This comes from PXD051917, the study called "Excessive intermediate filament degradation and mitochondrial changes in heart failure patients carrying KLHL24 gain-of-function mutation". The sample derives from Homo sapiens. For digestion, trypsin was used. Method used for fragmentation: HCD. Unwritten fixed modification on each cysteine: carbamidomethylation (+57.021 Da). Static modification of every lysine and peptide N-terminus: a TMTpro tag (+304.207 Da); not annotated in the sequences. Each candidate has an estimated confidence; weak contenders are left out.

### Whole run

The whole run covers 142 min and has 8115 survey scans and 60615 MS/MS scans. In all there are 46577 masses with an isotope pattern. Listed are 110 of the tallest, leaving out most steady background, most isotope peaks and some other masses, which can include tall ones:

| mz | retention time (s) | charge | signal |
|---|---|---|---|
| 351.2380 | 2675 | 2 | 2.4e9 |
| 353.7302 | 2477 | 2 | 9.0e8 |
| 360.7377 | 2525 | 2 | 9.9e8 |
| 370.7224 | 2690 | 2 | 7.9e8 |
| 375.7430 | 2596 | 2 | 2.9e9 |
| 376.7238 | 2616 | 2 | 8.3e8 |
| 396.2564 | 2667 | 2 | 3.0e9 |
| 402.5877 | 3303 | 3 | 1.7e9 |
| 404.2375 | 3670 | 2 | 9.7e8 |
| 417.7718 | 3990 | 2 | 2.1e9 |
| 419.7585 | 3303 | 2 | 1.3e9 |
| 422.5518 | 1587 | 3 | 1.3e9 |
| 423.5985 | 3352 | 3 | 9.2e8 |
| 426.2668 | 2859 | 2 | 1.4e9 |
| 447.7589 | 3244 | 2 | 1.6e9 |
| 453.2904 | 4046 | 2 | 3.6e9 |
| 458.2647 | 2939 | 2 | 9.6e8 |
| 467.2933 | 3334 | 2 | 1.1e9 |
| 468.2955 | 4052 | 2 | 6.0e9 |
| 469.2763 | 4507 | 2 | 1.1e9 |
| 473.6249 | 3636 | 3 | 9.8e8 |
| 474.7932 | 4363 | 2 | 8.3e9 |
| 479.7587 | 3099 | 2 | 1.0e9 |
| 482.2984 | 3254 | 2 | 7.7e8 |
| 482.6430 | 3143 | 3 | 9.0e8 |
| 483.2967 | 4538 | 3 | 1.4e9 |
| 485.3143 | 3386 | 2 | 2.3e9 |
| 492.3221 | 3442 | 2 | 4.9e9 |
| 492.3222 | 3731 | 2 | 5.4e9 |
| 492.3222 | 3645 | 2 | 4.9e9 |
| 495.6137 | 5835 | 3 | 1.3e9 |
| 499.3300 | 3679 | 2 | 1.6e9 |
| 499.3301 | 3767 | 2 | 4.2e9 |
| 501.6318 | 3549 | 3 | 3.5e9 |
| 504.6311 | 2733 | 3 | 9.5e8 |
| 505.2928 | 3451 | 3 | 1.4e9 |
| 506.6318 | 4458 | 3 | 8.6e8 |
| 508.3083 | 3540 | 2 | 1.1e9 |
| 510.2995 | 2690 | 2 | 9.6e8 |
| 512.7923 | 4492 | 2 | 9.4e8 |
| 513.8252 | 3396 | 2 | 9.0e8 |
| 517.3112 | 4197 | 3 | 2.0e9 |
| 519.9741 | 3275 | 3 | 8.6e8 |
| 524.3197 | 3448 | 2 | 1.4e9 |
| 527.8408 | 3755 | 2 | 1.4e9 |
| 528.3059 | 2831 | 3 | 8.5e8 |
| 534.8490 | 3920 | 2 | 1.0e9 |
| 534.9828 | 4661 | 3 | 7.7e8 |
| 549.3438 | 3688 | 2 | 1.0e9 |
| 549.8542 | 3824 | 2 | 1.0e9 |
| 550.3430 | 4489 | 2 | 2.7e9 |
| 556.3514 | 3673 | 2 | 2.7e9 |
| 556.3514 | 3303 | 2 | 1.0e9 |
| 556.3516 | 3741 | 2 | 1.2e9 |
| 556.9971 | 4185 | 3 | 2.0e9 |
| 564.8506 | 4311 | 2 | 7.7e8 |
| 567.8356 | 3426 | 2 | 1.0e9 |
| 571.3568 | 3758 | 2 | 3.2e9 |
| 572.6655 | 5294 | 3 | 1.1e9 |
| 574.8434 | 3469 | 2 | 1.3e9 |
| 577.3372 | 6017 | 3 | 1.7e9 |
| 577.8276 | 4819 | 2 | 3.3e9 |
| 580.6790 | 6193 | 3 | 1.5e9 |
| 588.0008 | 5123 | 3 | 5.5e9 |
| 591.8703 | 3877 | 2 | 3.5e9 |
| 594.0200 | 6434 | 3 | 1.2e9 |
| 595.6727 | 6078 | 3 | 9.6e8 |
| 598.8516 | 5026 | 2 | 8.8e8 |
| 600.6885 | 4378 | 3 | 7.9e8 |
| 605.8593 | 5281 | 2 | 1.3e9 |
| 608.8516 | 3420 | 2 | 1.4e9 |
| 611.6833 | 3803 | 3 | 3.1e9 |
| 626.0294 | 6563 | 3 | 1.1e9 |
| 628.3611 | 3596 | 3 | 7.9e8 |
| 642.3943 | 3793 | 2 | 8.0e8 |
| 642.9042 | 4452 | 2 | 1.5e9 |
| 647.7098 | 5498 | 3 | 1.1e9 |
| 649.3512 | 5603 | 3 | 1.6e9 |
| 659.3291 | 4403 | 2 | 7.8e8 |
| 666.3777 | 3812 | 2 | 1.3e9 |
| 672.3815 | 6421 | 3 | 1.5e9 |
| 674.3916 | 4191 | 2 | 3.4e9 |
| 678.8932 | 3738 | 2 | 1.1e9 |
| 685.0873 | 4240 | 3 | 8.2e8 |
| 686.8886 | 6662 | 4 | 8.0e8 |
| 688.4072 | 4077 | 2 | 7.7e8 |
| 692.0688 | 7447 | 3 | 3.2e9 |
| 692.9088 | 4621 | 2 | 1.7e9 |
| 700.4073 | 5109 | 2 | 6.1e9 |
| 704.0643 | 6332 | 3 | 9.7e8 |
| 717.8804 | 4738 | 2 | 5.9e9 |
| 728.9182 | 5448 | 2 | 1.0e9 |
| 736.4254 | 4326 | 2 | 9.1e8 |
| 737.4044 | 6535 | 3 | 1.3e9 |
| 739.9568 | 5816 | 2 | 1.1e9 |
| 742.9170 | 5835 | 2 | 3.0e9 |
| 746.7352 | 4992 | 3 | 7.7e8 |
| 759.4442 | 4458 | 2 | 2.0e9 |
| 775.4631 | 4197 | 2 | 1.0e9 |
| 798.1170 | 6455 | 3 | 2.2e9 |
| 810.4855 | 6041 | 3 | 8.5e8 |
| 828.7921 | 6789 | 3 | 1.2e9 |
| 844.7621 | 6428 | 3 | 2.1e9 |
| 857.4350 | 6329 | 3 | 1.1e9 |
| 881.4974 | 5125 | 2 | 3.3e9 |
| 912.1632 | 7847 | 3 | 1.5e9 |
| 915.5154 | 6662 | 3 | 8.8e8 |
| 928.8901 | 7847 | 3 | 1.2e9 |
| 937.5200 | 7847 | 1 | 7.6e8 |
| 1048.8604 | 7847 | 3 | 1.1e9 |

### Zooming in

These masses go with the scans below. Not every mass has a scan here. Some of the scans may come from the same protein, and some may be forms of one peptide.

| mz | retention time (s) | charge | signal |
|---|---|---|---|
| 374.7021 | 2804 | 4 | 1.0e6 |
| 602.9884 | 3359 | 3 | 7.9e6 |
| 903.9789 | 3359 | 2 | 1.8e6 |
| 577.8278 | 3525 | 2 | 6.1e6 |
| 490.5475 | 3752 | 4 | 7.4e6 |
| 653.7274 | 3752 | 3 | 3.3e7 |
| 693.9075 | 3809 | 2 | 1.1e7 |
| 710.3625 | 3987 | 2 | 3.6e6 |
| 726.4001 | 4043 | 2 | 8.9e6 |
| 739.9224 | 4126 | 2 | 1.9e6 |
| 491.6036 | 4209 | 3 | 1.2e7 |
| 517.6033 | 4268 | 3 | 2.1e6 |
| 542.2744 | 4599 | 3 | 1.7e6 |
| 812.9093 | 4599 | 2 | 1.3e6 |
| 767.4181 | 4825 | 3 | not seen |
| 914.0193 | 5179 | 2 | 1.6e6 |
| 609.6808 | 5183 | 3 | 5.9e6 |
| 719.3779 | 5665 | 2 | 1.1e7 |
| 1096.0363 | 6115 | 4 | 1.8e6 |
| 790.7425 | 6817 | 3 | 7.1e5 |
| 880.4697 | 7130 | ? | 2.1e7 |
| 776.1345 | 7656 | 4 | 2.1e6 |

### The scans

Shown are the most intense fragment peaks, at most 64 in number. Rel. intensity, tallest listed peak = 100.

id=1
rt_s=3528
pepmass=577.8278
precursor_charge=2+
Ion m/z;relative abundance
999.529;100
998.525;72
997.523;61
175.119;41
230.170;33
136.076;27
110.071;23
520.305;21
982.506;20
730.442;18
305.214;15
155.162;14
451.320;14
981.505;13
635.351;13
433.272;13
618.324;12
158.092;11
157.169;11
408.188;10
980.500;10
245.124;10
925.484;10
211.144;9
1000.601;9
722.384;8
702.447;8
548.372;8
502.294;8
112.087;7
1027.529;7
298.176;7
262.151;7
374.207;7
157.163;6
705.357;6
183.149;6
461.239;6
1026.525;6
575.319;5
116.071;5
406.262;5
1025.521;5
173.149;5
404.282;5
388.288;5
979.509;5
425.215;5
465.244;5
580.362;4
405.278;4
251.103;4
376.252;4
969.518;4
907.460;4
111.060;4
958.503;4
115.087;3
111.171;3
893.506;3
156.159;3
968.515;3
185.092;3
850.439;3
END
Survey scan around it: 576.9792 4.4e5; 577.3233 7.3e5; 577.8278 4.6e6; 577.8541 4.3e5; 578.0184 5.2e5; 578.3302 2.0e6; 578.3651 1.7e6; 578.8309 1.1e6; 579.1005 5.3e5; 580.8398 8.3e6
Identified fragments: Imm-R-NH3 = 112.087 | Imm-Y = 136.076 | y1-NH3 = 158.092 | y1 = 175.119 | y2-NH3 = 245.124 | y2 = 262.151 | int. SPL = 298.176 | whole tag = 305.214 | int. PLY = 374.207 | a1 = 405.278 | y3-NH3 = 408.188 | y3 = 425.215 | b1 = 433.272 | int. SPLY = 461.239 | b2-H2O = 502.294 | b2 = 520.305 | y5-NH3 = 618.324 | y5 = 635.351 | a4 = 702.447 | y6-NH3 = 705.357 | y6 = 722.384 | b4 = 730.442 | b5 = 893.506
Leading candidate: QSPLYSR (99%)
Protein: Xyloside xylosyltransferase 1 (XXYLT1, Q8NBI6)

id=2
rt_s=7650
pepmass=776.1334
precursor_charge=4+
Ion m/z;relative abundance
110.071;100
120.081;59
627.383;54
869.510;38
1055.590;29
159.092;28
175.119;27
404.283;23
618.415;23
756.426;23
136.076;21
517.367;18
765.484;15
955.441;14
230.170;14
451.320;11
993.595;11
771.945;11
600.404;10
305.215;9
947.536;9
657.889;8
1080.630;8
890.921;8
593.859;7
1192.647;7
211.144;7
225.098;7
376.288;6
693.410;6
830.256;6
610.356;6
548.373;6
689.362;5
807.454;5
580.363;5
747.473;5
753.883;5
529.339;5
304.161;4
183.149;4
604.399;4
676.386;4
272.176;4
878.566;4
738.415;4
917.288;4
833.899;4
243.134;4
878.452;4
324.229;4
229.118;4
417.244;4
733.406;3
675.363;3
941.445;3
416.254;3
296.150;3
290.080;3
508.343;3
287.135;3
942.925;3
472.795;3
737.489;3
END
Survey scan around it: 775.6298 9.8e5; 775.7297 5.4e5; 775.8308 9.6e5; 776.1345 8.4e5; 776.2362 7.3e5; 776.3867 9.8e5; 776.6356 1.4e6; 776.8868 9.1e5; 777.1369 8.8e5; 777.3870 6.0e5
Identified fragments: Imm-H = 110.071 | Imm-F = 120.081 | Imm-W = 159.092 | y1 = 175.119 | int. PL-CO = 183.149 | int. PL = 211.144 | int. SH = 225.098 | int. LD = 229.118 | int. LE = 243.134 | y2-NH3 = 287.135 | int. CE = 290.080 | y2 = 304.161 | whole tag = 305.215 | int. PLL = 324.229 | a1 = 376.288 | b1 = 404.283 | y3 = 417.244 | b2 = 517.367 | b3-H2O = 600.404 | y5-NH3 = 610.356 | b3 = 618.415 | y5 = 627.383 | b9^2+ = 689.362 | a4 = 737.489 | y6-H2O = 738.415 | b4-H2O = 747.473 | b10^2+ = 753.883 | y6 = 756.426 | b4 = 765.484 | b11^2+ = 833.899 | y7 = 869.510 | b5 = 878.566 | b12^2+ = 890.921 | y14^2+ = 942.925 | b13^2+ = 955.441 | b6 = 993.595 | y8 = 1055.590 | b7 = 1080.630 | y9 = 1192.647
Leading candidate: VLTFLDSHCECNEHWLEPLLER (99%)
Protein: Polypeptide N-acetylgalactosaminyltransferase 2 (GALNT2, Q10471)

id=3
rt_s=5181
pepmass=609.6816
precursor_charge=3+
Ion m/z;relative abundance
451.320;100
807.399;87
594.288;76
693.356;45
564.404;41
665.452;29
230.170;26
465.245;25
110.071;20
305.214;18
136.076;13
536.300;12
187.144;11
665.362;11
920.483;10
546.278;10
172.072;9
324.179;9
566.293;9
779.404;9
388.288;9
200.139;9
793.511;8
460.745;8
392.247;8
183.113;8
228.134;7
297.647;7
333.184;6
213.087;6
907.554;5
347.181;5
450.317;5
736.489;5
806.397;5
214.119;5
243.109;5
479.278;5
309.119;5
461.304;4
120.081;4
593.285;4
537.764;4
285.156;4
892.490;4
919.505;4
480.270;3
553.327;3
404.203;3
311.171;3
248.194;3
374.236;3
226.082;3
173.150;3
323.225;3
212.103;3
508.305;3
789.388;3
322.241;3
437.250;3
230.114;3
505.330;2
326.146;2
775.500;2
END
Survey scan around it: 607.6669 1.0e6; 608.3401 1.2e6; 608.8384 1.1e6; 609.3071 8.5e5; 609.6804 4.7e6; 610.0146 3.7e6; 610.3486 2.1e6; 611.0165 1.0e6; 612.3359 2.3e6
Identified fragments: int. NG = 172.072 | int. NI-CO = 200.139 | int. GAT-H2O = 212.103 | int. VN = 214.119 | int. NI = 228.134 | int. GAT = 230.114 | int. NGA = 243.109 | int. ING = 285.156 | whole tag = 305.214 | a1 = 437.250 | y1 = 451.320 | b1 = 465.245 | y2 = 564.404 | a2 = 566.293 | b2 = 594.288 | a3 = 665.362 | y3 = 665.452 | b3 = 693.356 | y4 = 736.489 | y5-H2O = 775.500 | a4 = 779.404 | b4-H2O = 789.388 | y5 = 793.511 | b4 = 807.399 | a5 = 892.490 | y6 = 907.554 | b5 = 920.483
Leading candidate: CEVNINGATLK (99%)
Protein: Fibrillin-2 (FBN2, P35556)

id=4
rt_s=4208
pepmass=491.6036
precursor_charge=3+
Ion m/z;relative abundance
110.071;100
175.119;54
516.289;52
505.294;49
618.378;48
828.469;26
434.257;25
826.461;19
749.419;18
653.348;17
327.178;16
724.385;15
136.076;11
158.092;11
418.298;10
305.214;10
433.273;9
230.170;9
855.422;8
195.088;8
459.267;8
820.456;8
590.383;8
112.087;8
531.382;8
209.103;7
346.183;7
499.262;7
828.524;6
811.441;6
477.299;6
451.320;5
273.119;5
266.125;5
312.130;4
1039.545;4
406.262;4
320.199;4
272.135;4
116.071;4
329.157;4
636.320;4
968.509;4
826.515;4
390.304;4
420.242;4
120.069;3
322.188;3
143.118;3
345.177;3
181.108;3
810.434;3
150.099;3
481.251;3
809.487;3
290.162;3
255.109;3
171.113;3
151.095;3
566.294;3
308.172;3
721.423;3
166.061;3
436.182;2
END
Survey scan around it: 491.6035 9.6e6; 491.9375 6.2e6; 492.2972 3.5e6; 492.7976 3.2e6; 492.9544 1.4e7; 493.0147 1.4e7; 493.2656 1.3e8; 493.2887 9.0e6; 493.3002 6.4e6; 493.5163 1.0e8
Identified fragments: Imm-H = 110.071 | Imm-R-NH3 = 112.087 | int. GL-CO = 143.118 | y1-NH3 = 158.092 | int. GL = 171.113 | y1 = 175.119 | int. AH-CO = 181.108 | int. HG = 195.088 | int. AH = 209.103 | int. AHG = 266.125 | y2-NH3 = 272.135 | whole tag = 305.214 | int. HGL = 308.172 | y6^2+ = 327.178 | y3-NH3 = 329.157 | y3 = 346.183 | a1 = 406.262 | b1 = 434.257 | y4 = 459.267 | a2 = 477.299 | y5-NH3 = 499.262 | b2 = 505.294 | y5 = 516.289 | a3 = 590.383 | b3 = 618.378 | y6-NH3 = 636.320 | y6 = 653.348 | a4 = 721.423 | y7 = 724.385 | b4 = 749.419 | b5 = 820.456 | y8 = 855.422 | y9 = 968.509 | y10 = 1039.545
Leading candidate: EALMAHGLGNR (99%)
Protein: Delta-aminolevulinic acid dehydratase (ALAD, P13716)

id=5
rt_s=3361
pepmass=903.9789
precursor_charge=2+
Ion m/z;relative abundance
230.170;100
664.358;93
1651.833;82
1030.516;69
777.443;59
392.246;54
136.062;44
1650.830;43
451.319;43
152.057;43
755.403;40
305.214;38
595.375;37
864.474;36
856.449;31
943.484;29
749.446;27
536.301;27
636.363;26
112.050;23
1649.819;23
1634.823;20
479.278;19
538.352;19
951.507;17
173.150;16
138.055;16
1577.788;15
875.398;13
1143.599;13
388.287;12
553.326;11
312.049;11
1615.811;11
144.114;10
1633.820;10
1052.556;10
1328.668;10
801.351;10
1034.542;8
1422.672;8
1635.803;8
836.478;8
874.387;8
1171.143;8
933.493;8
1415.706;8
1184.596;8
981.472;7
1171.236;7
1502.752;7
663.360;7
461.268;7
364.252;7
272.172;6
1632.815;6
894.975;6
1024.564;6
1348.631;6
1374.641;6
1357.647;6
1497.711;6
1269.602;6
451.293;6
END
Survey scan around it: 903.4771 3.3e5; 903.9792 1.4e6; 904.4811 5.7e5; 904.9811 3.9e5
Identified fragments: whole tag = 305.214 | a1 = 364.252 | b1 = 392.246 | y1 = 451.319 | b2-H2O = 461.268 | b2 = 479.278 | b3 = 536.301 | y2 = 538.352 | y3 = 595.375 | a4 = 636.363 | b4 = 664.358 | a5 = 749.446 | y4 = 755.403 | b5 = 777.443 | a6 = 836.478 | y5 = 856.449 | b6 = 864.474 | prec-H2O^2+ = 894.975 | b7-H2O = 933.493 | y6 = 943.484 | b7 = 951.507 | a8 = 1024.564 | y7 = 1030.516 | b8-H2O = 1034.542 | b8 = 1052.556 | y8 = 1143.599 | b10 = 1269.602 | y10 = 1328.668 | y11 = 1415.706
Leading candidate: SSGQISSTCGSK (99%)
Protein: Fibrillin-2 (FBN2, P35556)

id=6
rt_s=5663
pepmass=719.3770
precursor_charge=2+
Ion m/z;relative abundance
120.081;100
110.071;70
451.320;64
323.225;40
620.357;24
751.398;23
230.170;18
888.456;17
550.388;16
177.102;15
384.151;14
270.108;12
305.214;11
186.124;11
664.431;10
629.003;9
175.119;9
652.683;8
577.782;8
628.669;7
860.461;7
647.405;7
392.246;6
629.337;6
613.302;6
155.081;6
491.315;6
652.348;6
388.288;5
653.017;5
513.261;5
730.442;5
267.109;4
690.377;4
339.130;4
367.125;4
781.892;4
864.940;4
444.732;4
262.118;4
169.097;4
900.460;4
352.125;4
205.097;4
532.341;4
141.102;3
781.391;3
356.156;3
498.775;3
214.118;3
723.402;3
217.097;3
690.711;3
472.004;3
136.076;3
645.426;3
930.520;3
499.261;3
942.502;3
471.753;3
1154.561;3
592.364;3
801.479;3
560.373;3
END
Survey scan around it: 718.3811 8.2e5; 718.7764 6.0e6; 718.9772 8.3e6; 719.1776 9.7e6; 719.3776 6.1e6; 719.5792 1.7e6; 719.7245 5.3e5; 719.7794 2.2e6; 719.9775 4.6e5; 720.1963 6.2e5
Identified fragments: no assignments
Leading candidate: unassigned

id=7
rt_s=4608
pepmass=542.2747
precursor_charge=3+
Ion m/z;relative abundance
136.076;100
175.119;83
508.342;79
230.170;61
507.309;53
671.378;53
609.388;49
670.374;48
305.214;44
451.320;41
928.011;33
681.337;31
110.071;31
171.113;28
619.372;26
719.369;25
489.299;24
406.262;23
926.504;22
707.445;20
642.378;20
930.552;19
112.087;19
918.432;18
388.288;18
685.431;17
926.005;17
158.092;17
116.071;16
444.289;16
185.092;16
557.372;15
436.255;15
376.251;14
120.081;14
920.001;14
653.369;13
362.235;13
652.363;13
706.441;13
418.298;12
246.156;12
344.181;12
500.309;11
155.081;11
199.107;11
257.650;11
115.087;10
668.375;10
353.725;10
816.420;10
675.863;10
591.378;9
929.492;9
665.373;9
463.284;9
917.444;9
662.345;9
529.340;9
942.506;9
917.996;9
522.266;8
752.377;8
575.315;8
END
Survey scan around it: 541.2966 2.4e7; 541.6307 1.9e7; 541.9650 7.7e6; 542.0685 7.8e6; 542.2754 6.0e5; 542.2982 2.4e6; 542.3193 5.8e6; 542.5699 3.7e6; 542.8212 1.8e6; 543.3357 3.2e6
Identified fragments: Imm-R-NH3 = 112.087 | y1-NH3 = 158.092 | y1 = 175.119 | y2 = 246.156 | whole tag = 305.214 | b1 = 436.255 | y5 = 575.315 | y6 = 662.345 | b4 = 681.337 | y7 = 719.369 | b5 = 752.377 | y8 = 816.420
Leading candidate: MMGGAGPGSSLEAR (99%)
Protein: Protein Wiz (WIZ, O95785)

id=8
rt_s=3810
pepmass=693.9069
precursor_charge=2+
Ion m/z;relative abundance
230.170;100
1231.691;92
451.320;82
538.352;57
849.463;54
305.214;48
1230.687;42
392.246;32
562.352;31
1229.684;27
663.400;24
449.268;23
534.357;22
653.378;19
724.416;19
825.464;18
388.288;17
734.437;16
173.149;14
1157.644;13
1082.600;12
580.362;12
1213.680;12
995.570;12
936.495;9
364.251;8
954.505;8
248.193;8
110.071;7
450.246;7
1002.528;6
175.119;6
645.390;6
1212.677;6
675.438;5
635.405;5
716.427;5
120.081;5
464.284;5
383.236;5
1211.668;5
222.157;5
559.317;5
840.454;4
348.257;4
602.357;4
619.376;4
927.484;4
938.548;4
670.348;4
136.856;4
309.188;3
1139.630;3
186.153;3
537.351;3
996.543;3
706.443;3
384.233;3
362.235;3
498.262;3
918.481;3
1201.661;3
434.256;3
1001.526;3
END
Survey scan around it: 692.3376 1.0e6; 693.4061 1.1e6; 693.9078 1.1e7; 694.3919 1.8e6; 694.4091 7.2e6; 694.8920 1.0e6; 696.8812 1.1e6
Identified fragments: whole tag = 305.214 | a1 = 364.251 | b1 = 392.246 | b2 = 449.268 | y1 = 451.320 | a3 = 534.357 | y2 = 538.352 | b3 = 562.352 | a4 = 635.405 | b4-H2O = 645.390 | y3 = 653.378 | b4 = 663.400 | a5 = 706.443 | b5-H2O = 716.427 | y4 = 724.416 | b5 = 734.437 | y5 = 825.464 | b6 = 849.463 | b7-H2O = 918.481 | b7 = 936.495 | y6 = 938.548 | y7 = 995.570
Leading candidate: SGLTADSK (99%)
Protein: Bone morphogenetic protein 1 (BMP1, P13497)

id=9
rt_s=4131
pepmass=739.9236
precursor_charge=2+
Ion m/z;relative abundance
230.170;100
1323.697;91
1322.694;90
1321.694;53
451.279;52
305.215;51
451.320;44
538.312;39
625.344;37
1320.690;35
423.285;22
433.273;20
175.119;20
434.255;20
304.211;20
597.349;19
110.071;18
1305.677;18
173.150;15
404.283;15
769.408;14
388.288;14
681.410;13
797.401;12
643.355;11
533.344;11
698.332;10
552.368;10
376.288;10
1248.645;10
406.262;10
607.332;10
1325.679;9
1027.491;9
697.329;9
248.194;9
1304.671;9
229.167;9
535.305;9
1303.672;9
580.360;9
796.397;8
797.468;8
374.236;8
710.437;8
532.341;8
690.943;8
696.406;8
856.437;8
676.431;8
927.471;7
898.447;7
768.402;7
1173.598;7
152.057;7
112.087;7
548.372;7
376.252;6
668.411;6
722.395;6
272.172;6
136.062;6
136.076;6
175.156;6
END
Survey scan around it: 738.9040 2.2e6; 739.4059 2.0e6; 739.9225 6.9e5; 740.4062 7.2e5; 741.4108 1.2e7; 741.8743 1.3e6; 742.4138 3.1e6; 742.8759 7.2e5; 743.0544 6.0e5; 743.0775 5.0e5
Identified fragments: whole tag = 305.215 | a1 = 406.262 | b1 = 434.255 | y1 = 451.320 | b2 = 535.305 | y2 = 552.368 | y4 = 710.437 | b4 = 769.408 | y5 = 797.468 | b5 = 856.437 | b6 = 927.471
Leading candidate: ETFSSATK (90%)
Protein: Xyloside xylosyltransferase 1 (XXYLT1, Q8NBI6)

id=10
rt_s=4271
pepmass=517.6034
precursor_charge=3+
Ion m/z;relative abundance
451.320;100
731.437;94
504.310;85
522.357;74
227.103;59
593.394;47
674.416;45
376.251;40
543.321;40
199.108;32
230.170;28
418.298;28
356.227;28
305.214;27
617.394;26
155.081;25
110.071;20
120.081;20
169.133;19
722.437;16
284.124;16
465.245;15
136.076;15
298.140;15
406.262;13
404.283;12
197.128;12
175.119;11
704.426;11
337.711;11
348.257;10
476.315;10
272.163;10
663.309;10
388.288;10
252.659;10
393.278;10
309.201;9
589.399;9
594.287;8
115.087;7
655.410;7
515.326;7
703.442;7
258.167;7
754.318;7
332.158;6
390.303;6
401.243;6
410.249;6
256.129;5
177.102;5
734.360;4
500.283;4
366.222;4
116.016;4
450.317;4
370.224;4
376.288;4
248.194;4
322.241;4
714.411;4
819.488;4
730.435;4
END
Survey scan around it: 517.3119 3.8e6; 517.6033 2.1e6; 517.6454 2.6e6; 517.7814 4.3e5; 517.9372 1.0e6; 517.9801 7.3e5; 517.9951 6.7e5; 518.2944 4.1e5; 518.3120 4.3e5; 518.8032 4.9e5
Identified fragments: Imm-F = 120.081 | whole tag = 305.214 | y1 = 451.320 | b1 = 465.245 | b2 = 594.287 | y3 = 655.410 | b3 = 754.318
Leading candidate: CECAAGFK (90%)
Protein: Fibrillin-2 (FBN2, P35556)
Likely interfering peptide: AQLGGPEAAK/3 at m/z 517.31, with b2 = 504.310 | y2 = 522.357 | y3 = 593.394 | b3 = 617.394 | b4 = 674.416 | y4 = 722.437 | b5 = 731.437 | y5 = 819.488

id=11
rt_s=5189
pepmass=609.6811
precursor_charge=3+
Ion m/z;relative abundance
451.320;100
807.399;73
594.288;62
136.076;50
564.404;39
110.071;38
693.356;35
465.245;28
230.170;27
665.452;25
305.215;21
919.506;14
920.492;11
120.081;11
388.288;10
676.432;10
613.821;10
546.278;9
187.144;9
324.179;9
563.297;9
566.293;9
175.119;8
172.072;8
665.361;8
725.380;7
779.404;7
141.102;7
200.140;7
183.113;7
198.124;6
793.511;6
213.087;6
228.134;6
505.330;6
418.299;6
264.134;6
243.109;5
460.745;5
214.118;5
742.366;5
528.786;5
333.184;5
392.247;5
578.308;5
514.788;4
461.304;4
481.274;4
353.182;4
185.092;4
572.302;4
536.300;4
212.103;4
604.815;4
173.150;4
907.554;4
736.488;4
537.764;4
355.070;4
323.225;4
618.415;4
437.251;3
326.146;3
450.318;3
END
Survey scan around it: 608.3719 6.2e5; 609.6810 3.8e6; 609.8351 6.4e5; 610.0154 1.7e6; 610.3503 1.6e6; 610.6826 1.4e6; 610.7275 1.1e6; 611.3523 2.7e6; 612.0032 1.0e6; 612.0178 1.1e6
Same precursor as scan 3 and at about the same time. Shared peaks include scan 3's b4, b5, y1, y2, y3, y4, y5 and y6.
Identified fragments: int. NG = 172.072 | int. NI-CO = 200.140 | int. VN = 214.118 | int. NI = 228.134 | int. NGA = 243.109 | whole tag = 305.215 | a1 = 437.251 | y1 = 451.320 | b1 = 465.245 | y2 = 564.404 | a2 = 566.293 | b2 = 594.288 | a3 = 665.361 | y3 = 665.452 | b3 = 693.356 | y4 = 736.488 | a4 = 779.404 | y5 = 793.511 | b4 = 807.399 | y6 = 907.554 | b5 = 920.492
Leading candidate: CEVNINGATLK (99%)
Protein: Fibrillin-2 (FBN2, P35556)

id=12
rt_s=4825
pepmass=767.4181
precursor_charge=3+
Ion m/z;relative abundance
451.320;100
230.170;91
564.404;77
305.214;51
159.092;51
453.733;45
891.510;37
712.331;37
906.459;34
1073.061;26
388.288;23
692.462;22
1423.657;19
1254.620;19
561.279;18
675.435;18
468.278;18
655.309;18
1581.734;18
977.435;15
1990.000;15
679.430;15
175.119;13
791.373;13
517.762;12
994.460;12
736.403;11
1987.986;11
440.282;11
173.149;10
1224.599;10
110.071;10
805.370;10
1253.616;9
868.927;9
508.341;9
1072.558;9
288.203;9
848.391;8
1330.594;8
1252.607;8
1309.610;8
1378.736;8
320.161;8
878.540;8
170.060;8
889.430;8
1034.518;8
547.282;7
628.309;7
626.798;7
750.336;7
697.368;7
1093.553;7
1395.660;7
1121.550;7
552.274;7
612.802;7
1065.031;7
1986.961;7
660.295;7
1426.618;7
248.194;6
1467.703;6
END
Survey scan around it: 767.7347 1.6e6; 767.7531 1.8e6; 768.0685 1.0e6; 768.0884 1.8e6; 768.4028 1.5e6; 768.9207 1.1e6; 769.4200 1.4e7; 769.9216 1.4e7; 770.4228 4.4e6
Identified fragments: whole tag = 305.214 | a1 = 440.282 | y1 = 451.320 | b1 = 468.278 | y2 = 564.404 | b2 = 628.309 | y3 = 679.430 | b4 = 848.391 | b9^2+ = 868.927 | y5 = 891.510 | b5 = 977.435
Leading candidate: YCGYEKPDDIK (98%)
Protein: Bone morphogenetic protein 1 (BMP1, P13497)

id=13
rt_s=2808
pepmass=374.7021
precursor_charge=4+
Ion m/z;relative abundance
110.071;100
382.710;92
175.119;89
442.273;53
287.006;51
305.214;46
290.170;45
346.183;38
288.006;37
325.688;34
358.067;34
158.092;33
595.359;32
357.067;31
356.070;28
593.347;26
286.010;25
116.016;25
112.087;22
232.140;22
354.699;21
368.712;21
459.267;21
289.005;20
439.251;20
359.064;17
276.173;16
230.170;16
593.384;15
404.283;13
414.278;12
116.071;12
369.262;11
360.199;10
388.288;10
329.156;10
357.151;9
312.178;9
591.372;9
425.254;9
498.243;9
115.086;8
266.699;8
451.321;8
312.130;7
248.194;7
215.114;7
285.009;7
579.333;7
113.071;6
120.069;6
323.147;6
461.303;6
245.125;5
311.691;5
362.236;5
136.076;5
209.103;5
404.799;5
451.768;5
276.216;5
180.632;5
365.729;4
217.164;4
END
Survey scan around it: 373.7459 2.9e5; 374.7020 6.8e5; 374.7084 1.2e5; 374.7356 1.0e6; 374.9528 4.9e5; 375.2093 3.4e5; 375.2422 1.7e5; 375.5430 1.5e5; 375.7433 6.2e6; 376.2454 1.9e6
Identified fragments: Imm-H = 110.071 | Imm-R-NH3 = 112.087 | y1-NH3 = 158.092 | y1 = 175.119 | int. HA = 209.103 | y2-NH3 = 215.114 | y2 = 232.140 | b2^2+ = 290.170 | whole tag = 305.214 | int. HAN = 323.147 | b3^2+ = 325.688 | y3-NH3 = 329.156 | y3 = 346.183 | b4^2+ = 382.710 | a1 = 414.278 | b5^2+ = 439.251 | b1 = 442.273 | y4 = 459.267 | b2 = 579.333
Leading candidate: HHANLCLNGR (99%)
Protein: Fibrillin-2 (FBN2, P35556)

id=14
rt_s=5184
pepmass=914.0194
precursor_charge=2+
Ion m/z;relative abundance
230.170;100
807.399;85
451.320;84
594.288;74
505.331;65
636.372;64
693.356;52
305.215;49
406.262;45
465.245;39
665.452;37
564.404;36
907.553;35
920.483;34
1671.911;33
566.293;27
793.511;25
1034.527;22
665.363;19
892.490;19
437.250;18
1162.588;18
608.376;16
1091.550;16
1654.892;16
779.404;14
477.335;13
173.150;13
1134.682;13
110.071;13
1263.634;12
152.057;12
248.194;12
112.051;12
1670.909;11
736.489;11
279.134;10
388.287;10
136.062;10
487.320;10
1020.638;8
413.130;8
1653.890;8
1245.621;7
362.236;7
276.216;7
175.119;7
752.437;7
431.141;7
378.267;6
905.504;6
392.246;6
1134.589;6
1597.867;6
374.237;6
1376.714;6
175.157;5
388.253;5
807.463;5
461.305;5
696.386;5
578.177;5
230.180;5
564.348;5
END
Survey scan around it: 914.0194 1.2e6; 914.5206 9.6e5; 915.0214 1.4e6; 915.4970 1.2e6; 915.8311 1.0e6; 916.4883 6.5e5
The same neutral mass as scan 3, at another charge and at about the same time. Shared peaks include that scan's b4, b5, y1, y2, y3, y4, y5 and y6.
Identified fragments: whole tag = 305.215 | y5-H2O^2+ = 388.253 | a1 = 437.250 | y1 = 451.320 | b1 = 465.245 | y2 = 564.404 | a2 = 566.293 | b2 = 594.288 | y9-H2O^2+ = 608.376 | a3 = 665.363 | y3 = 665.452 | b3 = 693.356 | y4 = 736.489 | a4 = 779.404 | y5 = 793.511 | b4 = 807.399 | a5 = 892.490 | prec-NH3^2+ = 905.504 | y6 = 907.553 | b5 = 920.483 | y7 = 1020.638 | b6 = 1034.527 | b7 = 1091.550 | a8 = 1134.589 | y8 = 1134.682 | b8 = 1162.588 | b9-H2O = 1245.621 | b9 = 1263.634 | b10 = 1376.714
Leading candidate: CEVNINGATLK (99%)
Protein: Fibrillin-2 (FBN2, P35556)

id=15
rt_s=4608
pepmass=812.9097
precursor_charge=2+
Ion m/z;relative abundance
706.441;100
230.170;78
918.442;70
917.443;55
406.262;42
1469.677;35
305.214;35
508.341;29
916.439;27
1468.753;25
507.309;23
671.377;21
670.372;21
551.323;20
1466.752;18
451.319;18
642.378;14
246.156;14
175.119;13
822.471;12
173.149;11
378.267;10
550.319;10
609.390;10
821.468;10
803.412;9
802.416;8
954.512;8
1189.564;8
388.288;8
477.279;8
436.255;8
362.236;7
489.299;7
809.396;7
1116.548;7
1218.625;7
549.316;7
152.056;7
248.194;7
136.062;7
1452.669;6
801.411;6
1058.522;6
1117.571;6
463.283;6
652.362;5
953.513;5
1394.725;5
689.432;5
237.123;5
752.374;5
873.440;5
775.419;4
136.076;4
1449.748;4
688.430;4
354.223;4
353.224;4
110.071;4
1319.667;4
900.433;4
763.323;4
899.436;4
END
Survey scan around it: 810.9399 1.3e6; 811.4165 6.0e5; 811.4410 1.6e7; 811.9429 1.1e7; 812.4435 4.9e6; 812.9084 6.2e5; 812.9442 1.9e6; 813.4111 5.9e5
Same neutral mass as scan 7, in a different charge state and at about the same time. The peaks in common include that scan's b1, b5, y1 and y2.
Identified fragments: y1 = 175.119 | y2 = 246.156 | whole tag = 305.214 | b1 = 436.255 | b5 = 752.374 | b6 = 809.396 | y9 = 873.440 | y12 = 1058.522 | y13 = 1189.564
Leading candidate: MMGGAGPGSSLEAR (90%)
Protein: Protein Wiz (WIZ, O95785)

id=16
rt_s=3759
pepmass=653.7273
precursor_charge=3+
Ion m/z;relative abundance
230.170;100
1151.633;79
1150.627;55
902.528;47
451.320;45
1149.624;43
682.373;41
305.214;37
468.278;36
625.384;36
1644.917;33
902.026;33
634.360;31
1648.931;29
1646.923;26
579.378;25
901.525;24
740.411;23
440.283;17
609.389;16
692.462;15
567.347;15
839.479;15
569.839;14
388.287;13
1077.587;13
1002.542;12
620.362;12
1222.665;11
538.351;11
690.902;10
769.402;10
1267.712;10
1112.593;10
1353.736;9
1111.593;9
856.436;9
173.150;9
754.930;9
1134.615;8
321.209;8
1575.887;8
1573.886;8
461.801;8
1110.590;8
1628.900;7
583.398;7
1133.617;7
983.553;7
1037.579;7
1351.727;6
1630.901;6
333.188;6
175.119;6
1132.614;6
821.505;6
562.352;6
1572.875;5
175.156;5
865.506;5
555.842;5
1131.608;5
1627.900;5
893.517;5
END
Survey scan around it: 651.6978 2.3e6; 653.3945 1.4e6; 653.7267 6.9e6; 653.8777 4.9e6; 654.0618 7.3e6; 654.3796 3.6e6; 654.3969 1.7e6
Identified fragments: whole tag = 305.214 | y1 = 451.320 | b3^2+ = 461.801 | y2-NH3 = 562.352 | b5^2+ = 569.839 | y2 = 579.378 | b6^2+ = 634.360 | b7^2+ = 690.902 | y3 = 692.462 | b8^2+ = 754.930 | y4 = 821.505 | y6 = 1037.579 | y8 = 1222.665 | b6 = 1267.712
Leading candidate: KGQSEEIQK (99%)
Protein: Large ribosomal subunit protein eL24 (RPL24, P83731)

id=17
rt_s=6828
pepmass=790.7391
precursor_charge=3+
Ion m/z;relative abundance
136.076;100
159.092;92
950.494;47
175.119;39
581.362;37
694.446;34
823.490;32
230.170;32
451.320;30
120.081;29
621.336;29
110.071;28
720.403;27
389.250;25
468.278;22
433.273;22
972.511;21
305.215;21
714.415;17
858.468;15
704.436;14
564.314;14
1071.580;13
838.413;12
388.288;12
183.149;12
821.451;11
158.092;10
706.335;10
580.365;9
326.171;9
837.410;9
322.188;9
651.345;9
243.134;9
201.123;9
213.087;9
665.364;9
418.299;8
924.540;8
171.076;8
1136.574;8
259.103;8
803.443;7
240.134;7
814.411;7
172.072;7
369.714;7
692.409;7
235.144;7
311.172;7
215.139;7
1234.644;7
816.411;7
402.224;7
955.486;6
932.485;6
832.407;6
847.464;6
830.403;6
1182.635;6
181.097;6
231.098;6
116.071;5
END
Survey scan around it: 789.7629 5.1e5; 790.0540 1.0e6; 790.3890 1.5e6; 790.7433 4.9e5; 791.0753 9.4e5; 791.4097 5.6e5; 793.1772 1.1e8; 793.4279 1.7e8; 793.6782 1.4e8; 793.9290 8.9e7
Identified fragments: Imm-Y = 136.076 | y1-NH3 = 158.092 | Imm-W = 159.092 | int. NG = 172.072 | y1 = 175.119 | int. VT = 201.123 | int. TE-H2O = 213.087 | int. TL = 215.139 | int. TE = 231.098 | int. NGS = 259.103 | whole tag = 305.215 | int. PID = 326.171 | y3 = 389.250 | b1 = 433.273 | b2 = 564.314 | b3 = 621.336 | a4 = 692.409 | y6 = 714.415 | b4 = 720.403 | b5-H2O = 803.443 | b5 = 821.451 | y8 = 858.468 | b6-H2O = 932.485 | b6 = 950.494 | y9-NH3 = 955.486 | y9 = 972.511 | y10 = 1071.580 | b7 = 1136.574 | y11 = 1234.644
Leading candidate: QMGVTEWYVNGSPIDTLR (99%)
Protein: Protein Wiz (WIZ, O95785)

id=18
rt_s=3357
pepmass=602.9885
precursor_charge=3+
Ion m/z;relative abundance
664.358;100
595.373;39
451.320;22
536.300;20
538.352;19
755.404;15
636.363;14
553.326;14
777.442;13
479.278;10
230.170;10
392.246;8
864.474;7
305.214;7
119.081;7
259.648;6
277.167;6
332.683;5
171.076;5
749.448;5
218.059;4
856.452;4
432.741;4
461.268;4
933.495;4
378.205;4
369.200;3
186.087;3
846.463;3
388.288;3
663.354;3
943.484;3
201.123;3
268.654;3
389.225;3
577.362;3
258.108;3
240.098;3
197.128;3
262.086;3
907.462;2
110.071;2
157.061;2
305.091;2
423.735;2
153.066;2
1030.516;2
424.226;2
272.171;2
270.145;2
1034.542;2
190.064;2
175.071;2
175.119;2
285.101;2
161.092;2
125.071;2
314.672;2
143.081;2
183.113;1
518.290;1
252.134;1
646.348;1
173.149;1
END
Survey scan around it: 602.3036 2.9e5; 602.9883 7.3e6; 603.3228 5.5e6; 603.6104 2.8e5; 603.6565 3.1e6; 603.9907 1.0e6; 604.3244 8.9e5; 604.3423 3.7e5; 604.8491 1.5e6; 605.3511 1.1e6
The same neutral mass as scan 5, in a different charge state and at about the same time. Shared peaks include scan 5's b6, y1, y2, y3, y4, y5, y6 and y7.
Identified fragments: int. SS-H2O = 157.061 | int. SS = 175.071 | int. IS-H2O = 183.113 | int. GQ = 186.087 | int. CG-CO = 190.064 | int. IS = 201.123 | int. CG = 218.059 | int. TC = 262.086 | int. CGS = 305.091 | whole tag = 305.214 | y4-H2O^2+ = 369.200 | y4^2+ = 378.205 | b1 = 392.246 | y1 = 451.320 | b2-H2O = 461.268 | b2 = 479.278 | b3-H2O = 518.290 | b3 = 536.300 | y2 = 538.352 | y3-H2O = 577.362 | y3 = 595.373 | a4 = 636.363 | b4-H2O = 646.348 | b4 = 664.358 | a5 = 749.448 | y4 = 755.404 | b5 = 777.442 | b6-H2O = 846.463 | y5 = 856.452 | b6 = 864.474 | b7-H2O = 933.495 | y6 = 943.484 | y7 = 1030.516 | b8-H2O = 1034.542
Leading candidate: SSGQISSTCGSK (99%)
Protein: Fibrillin-2 (FBN2, P35556)

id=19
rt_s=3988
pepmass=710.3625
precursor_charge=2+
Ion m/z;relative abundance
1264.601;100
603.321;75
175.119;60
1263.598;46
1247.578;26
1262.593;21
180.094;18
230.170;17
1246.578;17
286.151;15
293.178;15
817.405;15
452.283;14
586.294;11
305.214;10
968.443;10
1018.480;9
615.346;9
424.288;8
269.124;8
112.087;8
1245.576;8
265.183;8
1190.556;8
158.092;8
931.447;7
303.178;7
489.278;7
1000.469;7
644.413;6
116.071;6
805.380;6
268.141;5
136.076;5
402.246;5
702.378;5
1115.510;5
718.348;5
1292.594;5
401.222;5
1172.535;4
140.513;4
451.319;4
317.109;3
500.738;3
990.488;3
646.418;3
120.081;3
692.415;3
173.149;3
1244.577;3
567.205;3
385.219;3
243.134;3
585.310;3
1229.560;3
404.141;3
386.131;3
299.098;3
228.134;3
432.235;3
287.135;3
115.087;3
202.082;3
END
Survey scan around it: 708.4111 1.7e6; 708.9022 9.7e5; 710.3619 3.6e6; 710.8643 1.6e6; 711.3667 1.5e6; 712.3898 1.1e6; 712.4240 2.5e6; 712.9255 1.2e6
Identified fragments: Imm-R-NH3 = 112.087 | Imm-F = 120.081 | Imm-Y = 136.076 | y1-NH3 = 158.092 | y1 = 175.119 | int. NS = 202.082 | int. VQ = 228.134 | y2-NH3 = 286.151 | int. SDN-H2O = 299.098 | y2 = 303.178 | whole tag = 305.214 | int. SDN = 317.109 | y3-NH3 = 385.219 | y3 = 402.246 | int. SDNS = 404.141 | a1 = 424.288 | b1 = 452.283 | y4 = 489.278 | y5-H2O = 585.310 | y5-NH3 = 586.294 | y5 = 603.321 | b2 = 615.346 | b3 = 702.378 | y6 = 718.348 | y7 = 805.380 | b4 = 817.405 | b5 = 931.447 | y8 = 968.443 | a6 = 990.488 | b6-H2O = 1000.469 | b6 = 1018.480
Leading candidate: FYSDNSVQR (99%)
Protein: Bone morphogenetic protein 1 (BMP1, P13497)

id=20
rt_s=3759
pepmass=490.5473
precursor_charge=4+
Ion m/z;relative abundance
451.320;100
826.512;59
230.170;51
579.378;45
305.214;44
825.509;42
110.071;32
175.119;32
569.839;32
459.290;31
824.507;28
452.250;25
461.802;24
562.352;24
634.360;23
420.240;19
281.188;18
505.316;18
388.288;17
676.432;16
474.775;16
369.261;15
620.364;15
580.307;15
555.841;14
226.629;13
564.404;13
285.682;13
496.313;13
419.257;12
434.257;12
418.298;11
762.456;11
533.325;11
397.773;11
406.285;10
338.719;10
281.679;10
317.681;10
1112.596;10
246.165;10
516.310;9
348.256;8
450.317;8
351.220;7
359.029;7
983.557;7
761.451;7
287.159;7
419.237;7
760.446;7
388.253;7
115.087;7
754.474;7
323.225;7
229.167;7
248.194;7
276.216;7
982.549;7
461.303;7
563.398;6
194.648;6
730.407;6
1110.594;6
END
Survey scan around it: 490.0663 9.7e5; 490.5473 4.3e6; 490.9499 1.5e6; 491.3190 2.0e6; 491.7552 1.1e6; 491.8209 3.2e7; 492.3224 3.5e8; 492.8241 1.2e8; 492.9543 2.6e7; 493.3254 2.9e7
Same neutral mass as scan 16, at another charge and at about the same time. Shared peaks include scan 16's b3^2+, b5^2+, b6^2+, y1 and y2.
Identified fragments: y2-NH3^2+ = 281.679 | whole tag = 305.214 | b1^2+ = 369.261 | b2^2+ = 397.773 | y1 = 451.320 | b3^2+ = 461.802 | b4-H2O^2+ = 496.313 | b4^2+ = 505.316 | y2-NH3 = 562.352 | b5^2+ = 569.839 | y2 = 579.378 | b6^2+ = 634.360
Leading candidate: KGQSEEIQK (99%)
Protein: Large ribosomal subunit protein eL24 (RPL24, P83731)

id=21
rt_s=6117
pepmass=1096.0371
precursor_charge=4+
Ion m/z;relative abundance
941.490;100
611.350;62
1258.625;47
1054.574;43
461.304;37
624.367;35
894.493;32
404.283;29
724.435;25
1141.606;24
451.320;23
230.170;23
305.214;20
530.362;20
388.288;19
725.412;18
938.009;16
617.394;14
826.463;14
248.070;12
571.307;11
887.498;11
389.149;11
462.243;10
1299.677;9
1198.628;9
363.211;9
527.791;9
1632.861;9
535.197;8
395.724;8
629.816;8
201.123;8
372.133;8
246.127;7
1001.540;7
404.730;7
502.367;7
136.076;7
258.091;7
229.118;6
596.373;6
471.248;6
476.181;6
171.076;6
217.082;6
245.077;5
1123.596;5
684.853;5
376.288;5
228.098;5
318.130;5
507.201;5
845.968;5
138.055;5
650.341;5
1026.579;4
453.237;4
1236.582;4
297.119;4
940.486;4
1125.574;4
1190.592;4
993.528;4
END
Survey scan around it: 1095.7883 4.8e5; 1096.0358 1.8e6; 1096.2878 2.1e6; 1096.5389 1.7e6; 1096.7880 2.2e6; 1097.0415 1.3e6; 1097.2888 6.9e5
Identified fragments: Imm-Y = 136.076 | int. IS = 201.123 | int. TD = 217.082 | int. DI = 229.118 | int. DE = 245.077 | int. SC = 248.070 | int. PC = 258.091 | whole tag = 305.214 | int. TTD = 318.130 | int. PCN = 372.133 | a1 = 376.288 | int. CID = 389.149 | b1 = 404.283 | y1 = 451.320 | b2 = 461.304 | int. SCID = 476.181 | int. PK-CO = 502.367 | int. PK = 530.362 | int. PCNY = 535.197 | a3 = 596.373 | y2 = 611.350 | int. SPK = 617.394 | b3 = 624.367 | y7^2+ = 629.816 | y3 = 724.435 | b4 = 725.412 | b5 = 826.463 | y8^2+ = 845.968 | y4 = 887.498 | y9^2+ = 894.493 | y10^2+ = 938.009 | b6 = 941.490 | y11-NH3^2+ = 993.528 | y5 = 1001.540 | a7 = 1026.579 | b7 = 1054.574 | b8-H2O = 1123.596 | y13^2+ = 1125.574 | b8 = 1141.606 | b9 = 1198.628 | y7 = 1258.625 | b10 = 1299.677
Leading candidate: VGYTTDISGTSCIDLDECSQSPKPCNYICK (99%)
Protein: Fibrillin-2 (FBN2, P35556)

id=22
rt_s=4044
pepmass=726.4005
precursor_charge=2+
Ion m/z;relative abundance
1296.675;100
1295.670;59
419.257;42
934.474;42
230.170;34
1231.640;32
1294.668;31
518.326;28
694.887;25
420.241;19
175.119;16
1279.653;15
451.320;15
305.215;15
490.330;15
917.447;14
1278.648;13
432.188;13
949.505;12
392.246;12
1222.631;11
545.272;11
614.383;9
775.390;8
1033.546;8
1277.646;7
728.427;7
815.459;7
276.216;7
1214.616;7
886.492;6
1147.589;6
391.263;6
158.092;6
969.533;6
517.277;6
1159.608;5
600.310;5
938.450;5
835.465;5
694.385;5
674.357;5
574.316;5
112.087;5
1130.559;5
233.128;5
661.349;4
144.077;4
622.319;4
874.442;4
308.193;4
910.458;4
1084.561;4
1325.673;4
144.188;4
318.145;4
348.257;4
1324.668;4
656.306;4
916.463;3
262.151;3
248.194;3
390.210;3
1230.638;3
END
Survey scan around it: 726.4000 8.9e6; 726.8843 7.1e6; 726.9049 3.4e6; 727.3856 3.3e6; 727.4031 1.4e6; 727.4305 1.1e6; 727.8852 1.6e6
Identified fragments: Imm-R-NH3 = 112.087 | y1-NH3 = 158.092 | y1 = 175.119 | y2 = 262.151 | whole tag = 305.215 | int. PYG = 318.145 | y3 = 390.210 | a1 = 391.263 | b1 = 419.257 | int. PYGN = 432.188 | a2 = 490.330 | y9^2+ = 517.277 | b2 = 518.326 | int. PYGNI = 545.272 | y5-NH3 = 600.310 | y6 = 674.357 | b5 = 835.465 | y8-H2O = 916.463 | y8-NH3 = 917.447 | y8 = 934.474 | b6 = 949.505 | y9 = 1033.546
Leading candidate: NVPYGNIQSR (99%)
Protein: Polypeptide N-acetylgalactosaminyltransferase 2 (GALNT2, Q10471)

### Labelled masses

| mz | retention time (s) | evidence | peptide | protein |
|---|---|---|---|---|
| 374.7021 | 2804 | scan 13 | HHANLCLNGR | FBN2 |
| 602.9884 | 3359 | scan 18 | SSGQISSTCGSK | FBN2 |
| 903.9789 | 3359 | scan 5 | SSGQISSTCGSK | FBN2 |
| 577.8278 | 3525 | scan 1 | QSPLYSR | XXYLT1 |
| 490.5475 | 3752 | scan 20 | KGQSEEIQK | RPL24 |
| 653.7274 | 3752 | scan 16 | KGQSEEIQK | RPL24 |
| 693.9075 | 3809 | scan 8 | SGLTADSK | BMP1 |
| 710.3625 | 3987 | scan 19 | FYSDNSVQR | BMP1 |
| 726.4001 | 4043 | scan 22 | NVPYGNIQSR | GALNT2 |
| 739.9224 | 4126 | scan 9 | ETFSSATK | XXYLT1 |
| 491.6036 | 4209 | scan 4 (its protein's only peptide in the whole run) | EALMAHGLGNR | ALAD (rests on one peptide) |
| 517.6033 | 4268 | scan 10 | CECAAGFK | FBN2 |
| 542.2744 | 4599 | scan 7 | MMGGAGPGSSLEAR | WIZ |
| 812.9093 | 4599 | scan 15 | MMGGAGPGSSLEAR | WIZ |
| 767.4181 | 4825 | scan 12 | YCGYEKPDDIK | BMP1 |
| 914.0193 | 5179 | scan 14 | CEVNINGATLK | FBN2 |
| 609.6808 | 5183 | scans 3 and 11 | CEVNINGATLK | FBN2 |
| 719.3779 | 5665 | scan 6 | not assigned | - |
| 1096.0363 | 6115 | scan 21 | VGYTTDISGTSCIDLDECSQSPKPCNYICK | FBN2 |
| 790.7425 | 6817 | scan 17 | QMGVTEWYVNGSPIDTLR | WIZ |
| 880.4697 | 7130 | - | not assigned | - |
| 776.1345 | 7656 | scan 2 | VLTFLDSHCECNEHWLEPLLER | GALNT2 |

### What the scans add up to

- Scans 1 and 9: 2 peptides of Xyloside xylosyltransferase 1 (XXYLT1, Q8NBI6). These scans cover residues 46-53 and 302-308 of its 393 residues.
- Scans 2 and 22: 2 peptides of Polypeptide N-acetylgalactosaminyltransferase 2 (GALNT2, Q10471). These scans cover residues 219-240 and 405-414 of its 571 residues.
- Scans 3, 5, 10, 11, 13, 14, 18 and 21: 5 peptides of Fibrillin-2 (FBN2, P35556). These scans cover residues 133-144, 500-509, 907-917, 1876-1883 and 2478-2507 of its 2912 residues.
- Scans 7, 15 and 17: 2 peptides of Protein Wiz (WIZ, O95785). These scans cover residues 1068-1085 and 1113-1126 of its 1651 residues.
- Scans 8, 12 and 19: 3 peptides of Bone morphogenetic protein 1 (BMP1, P13497). These scans cover residues 509-519, 653-660 and 841-849 of its 986 residues.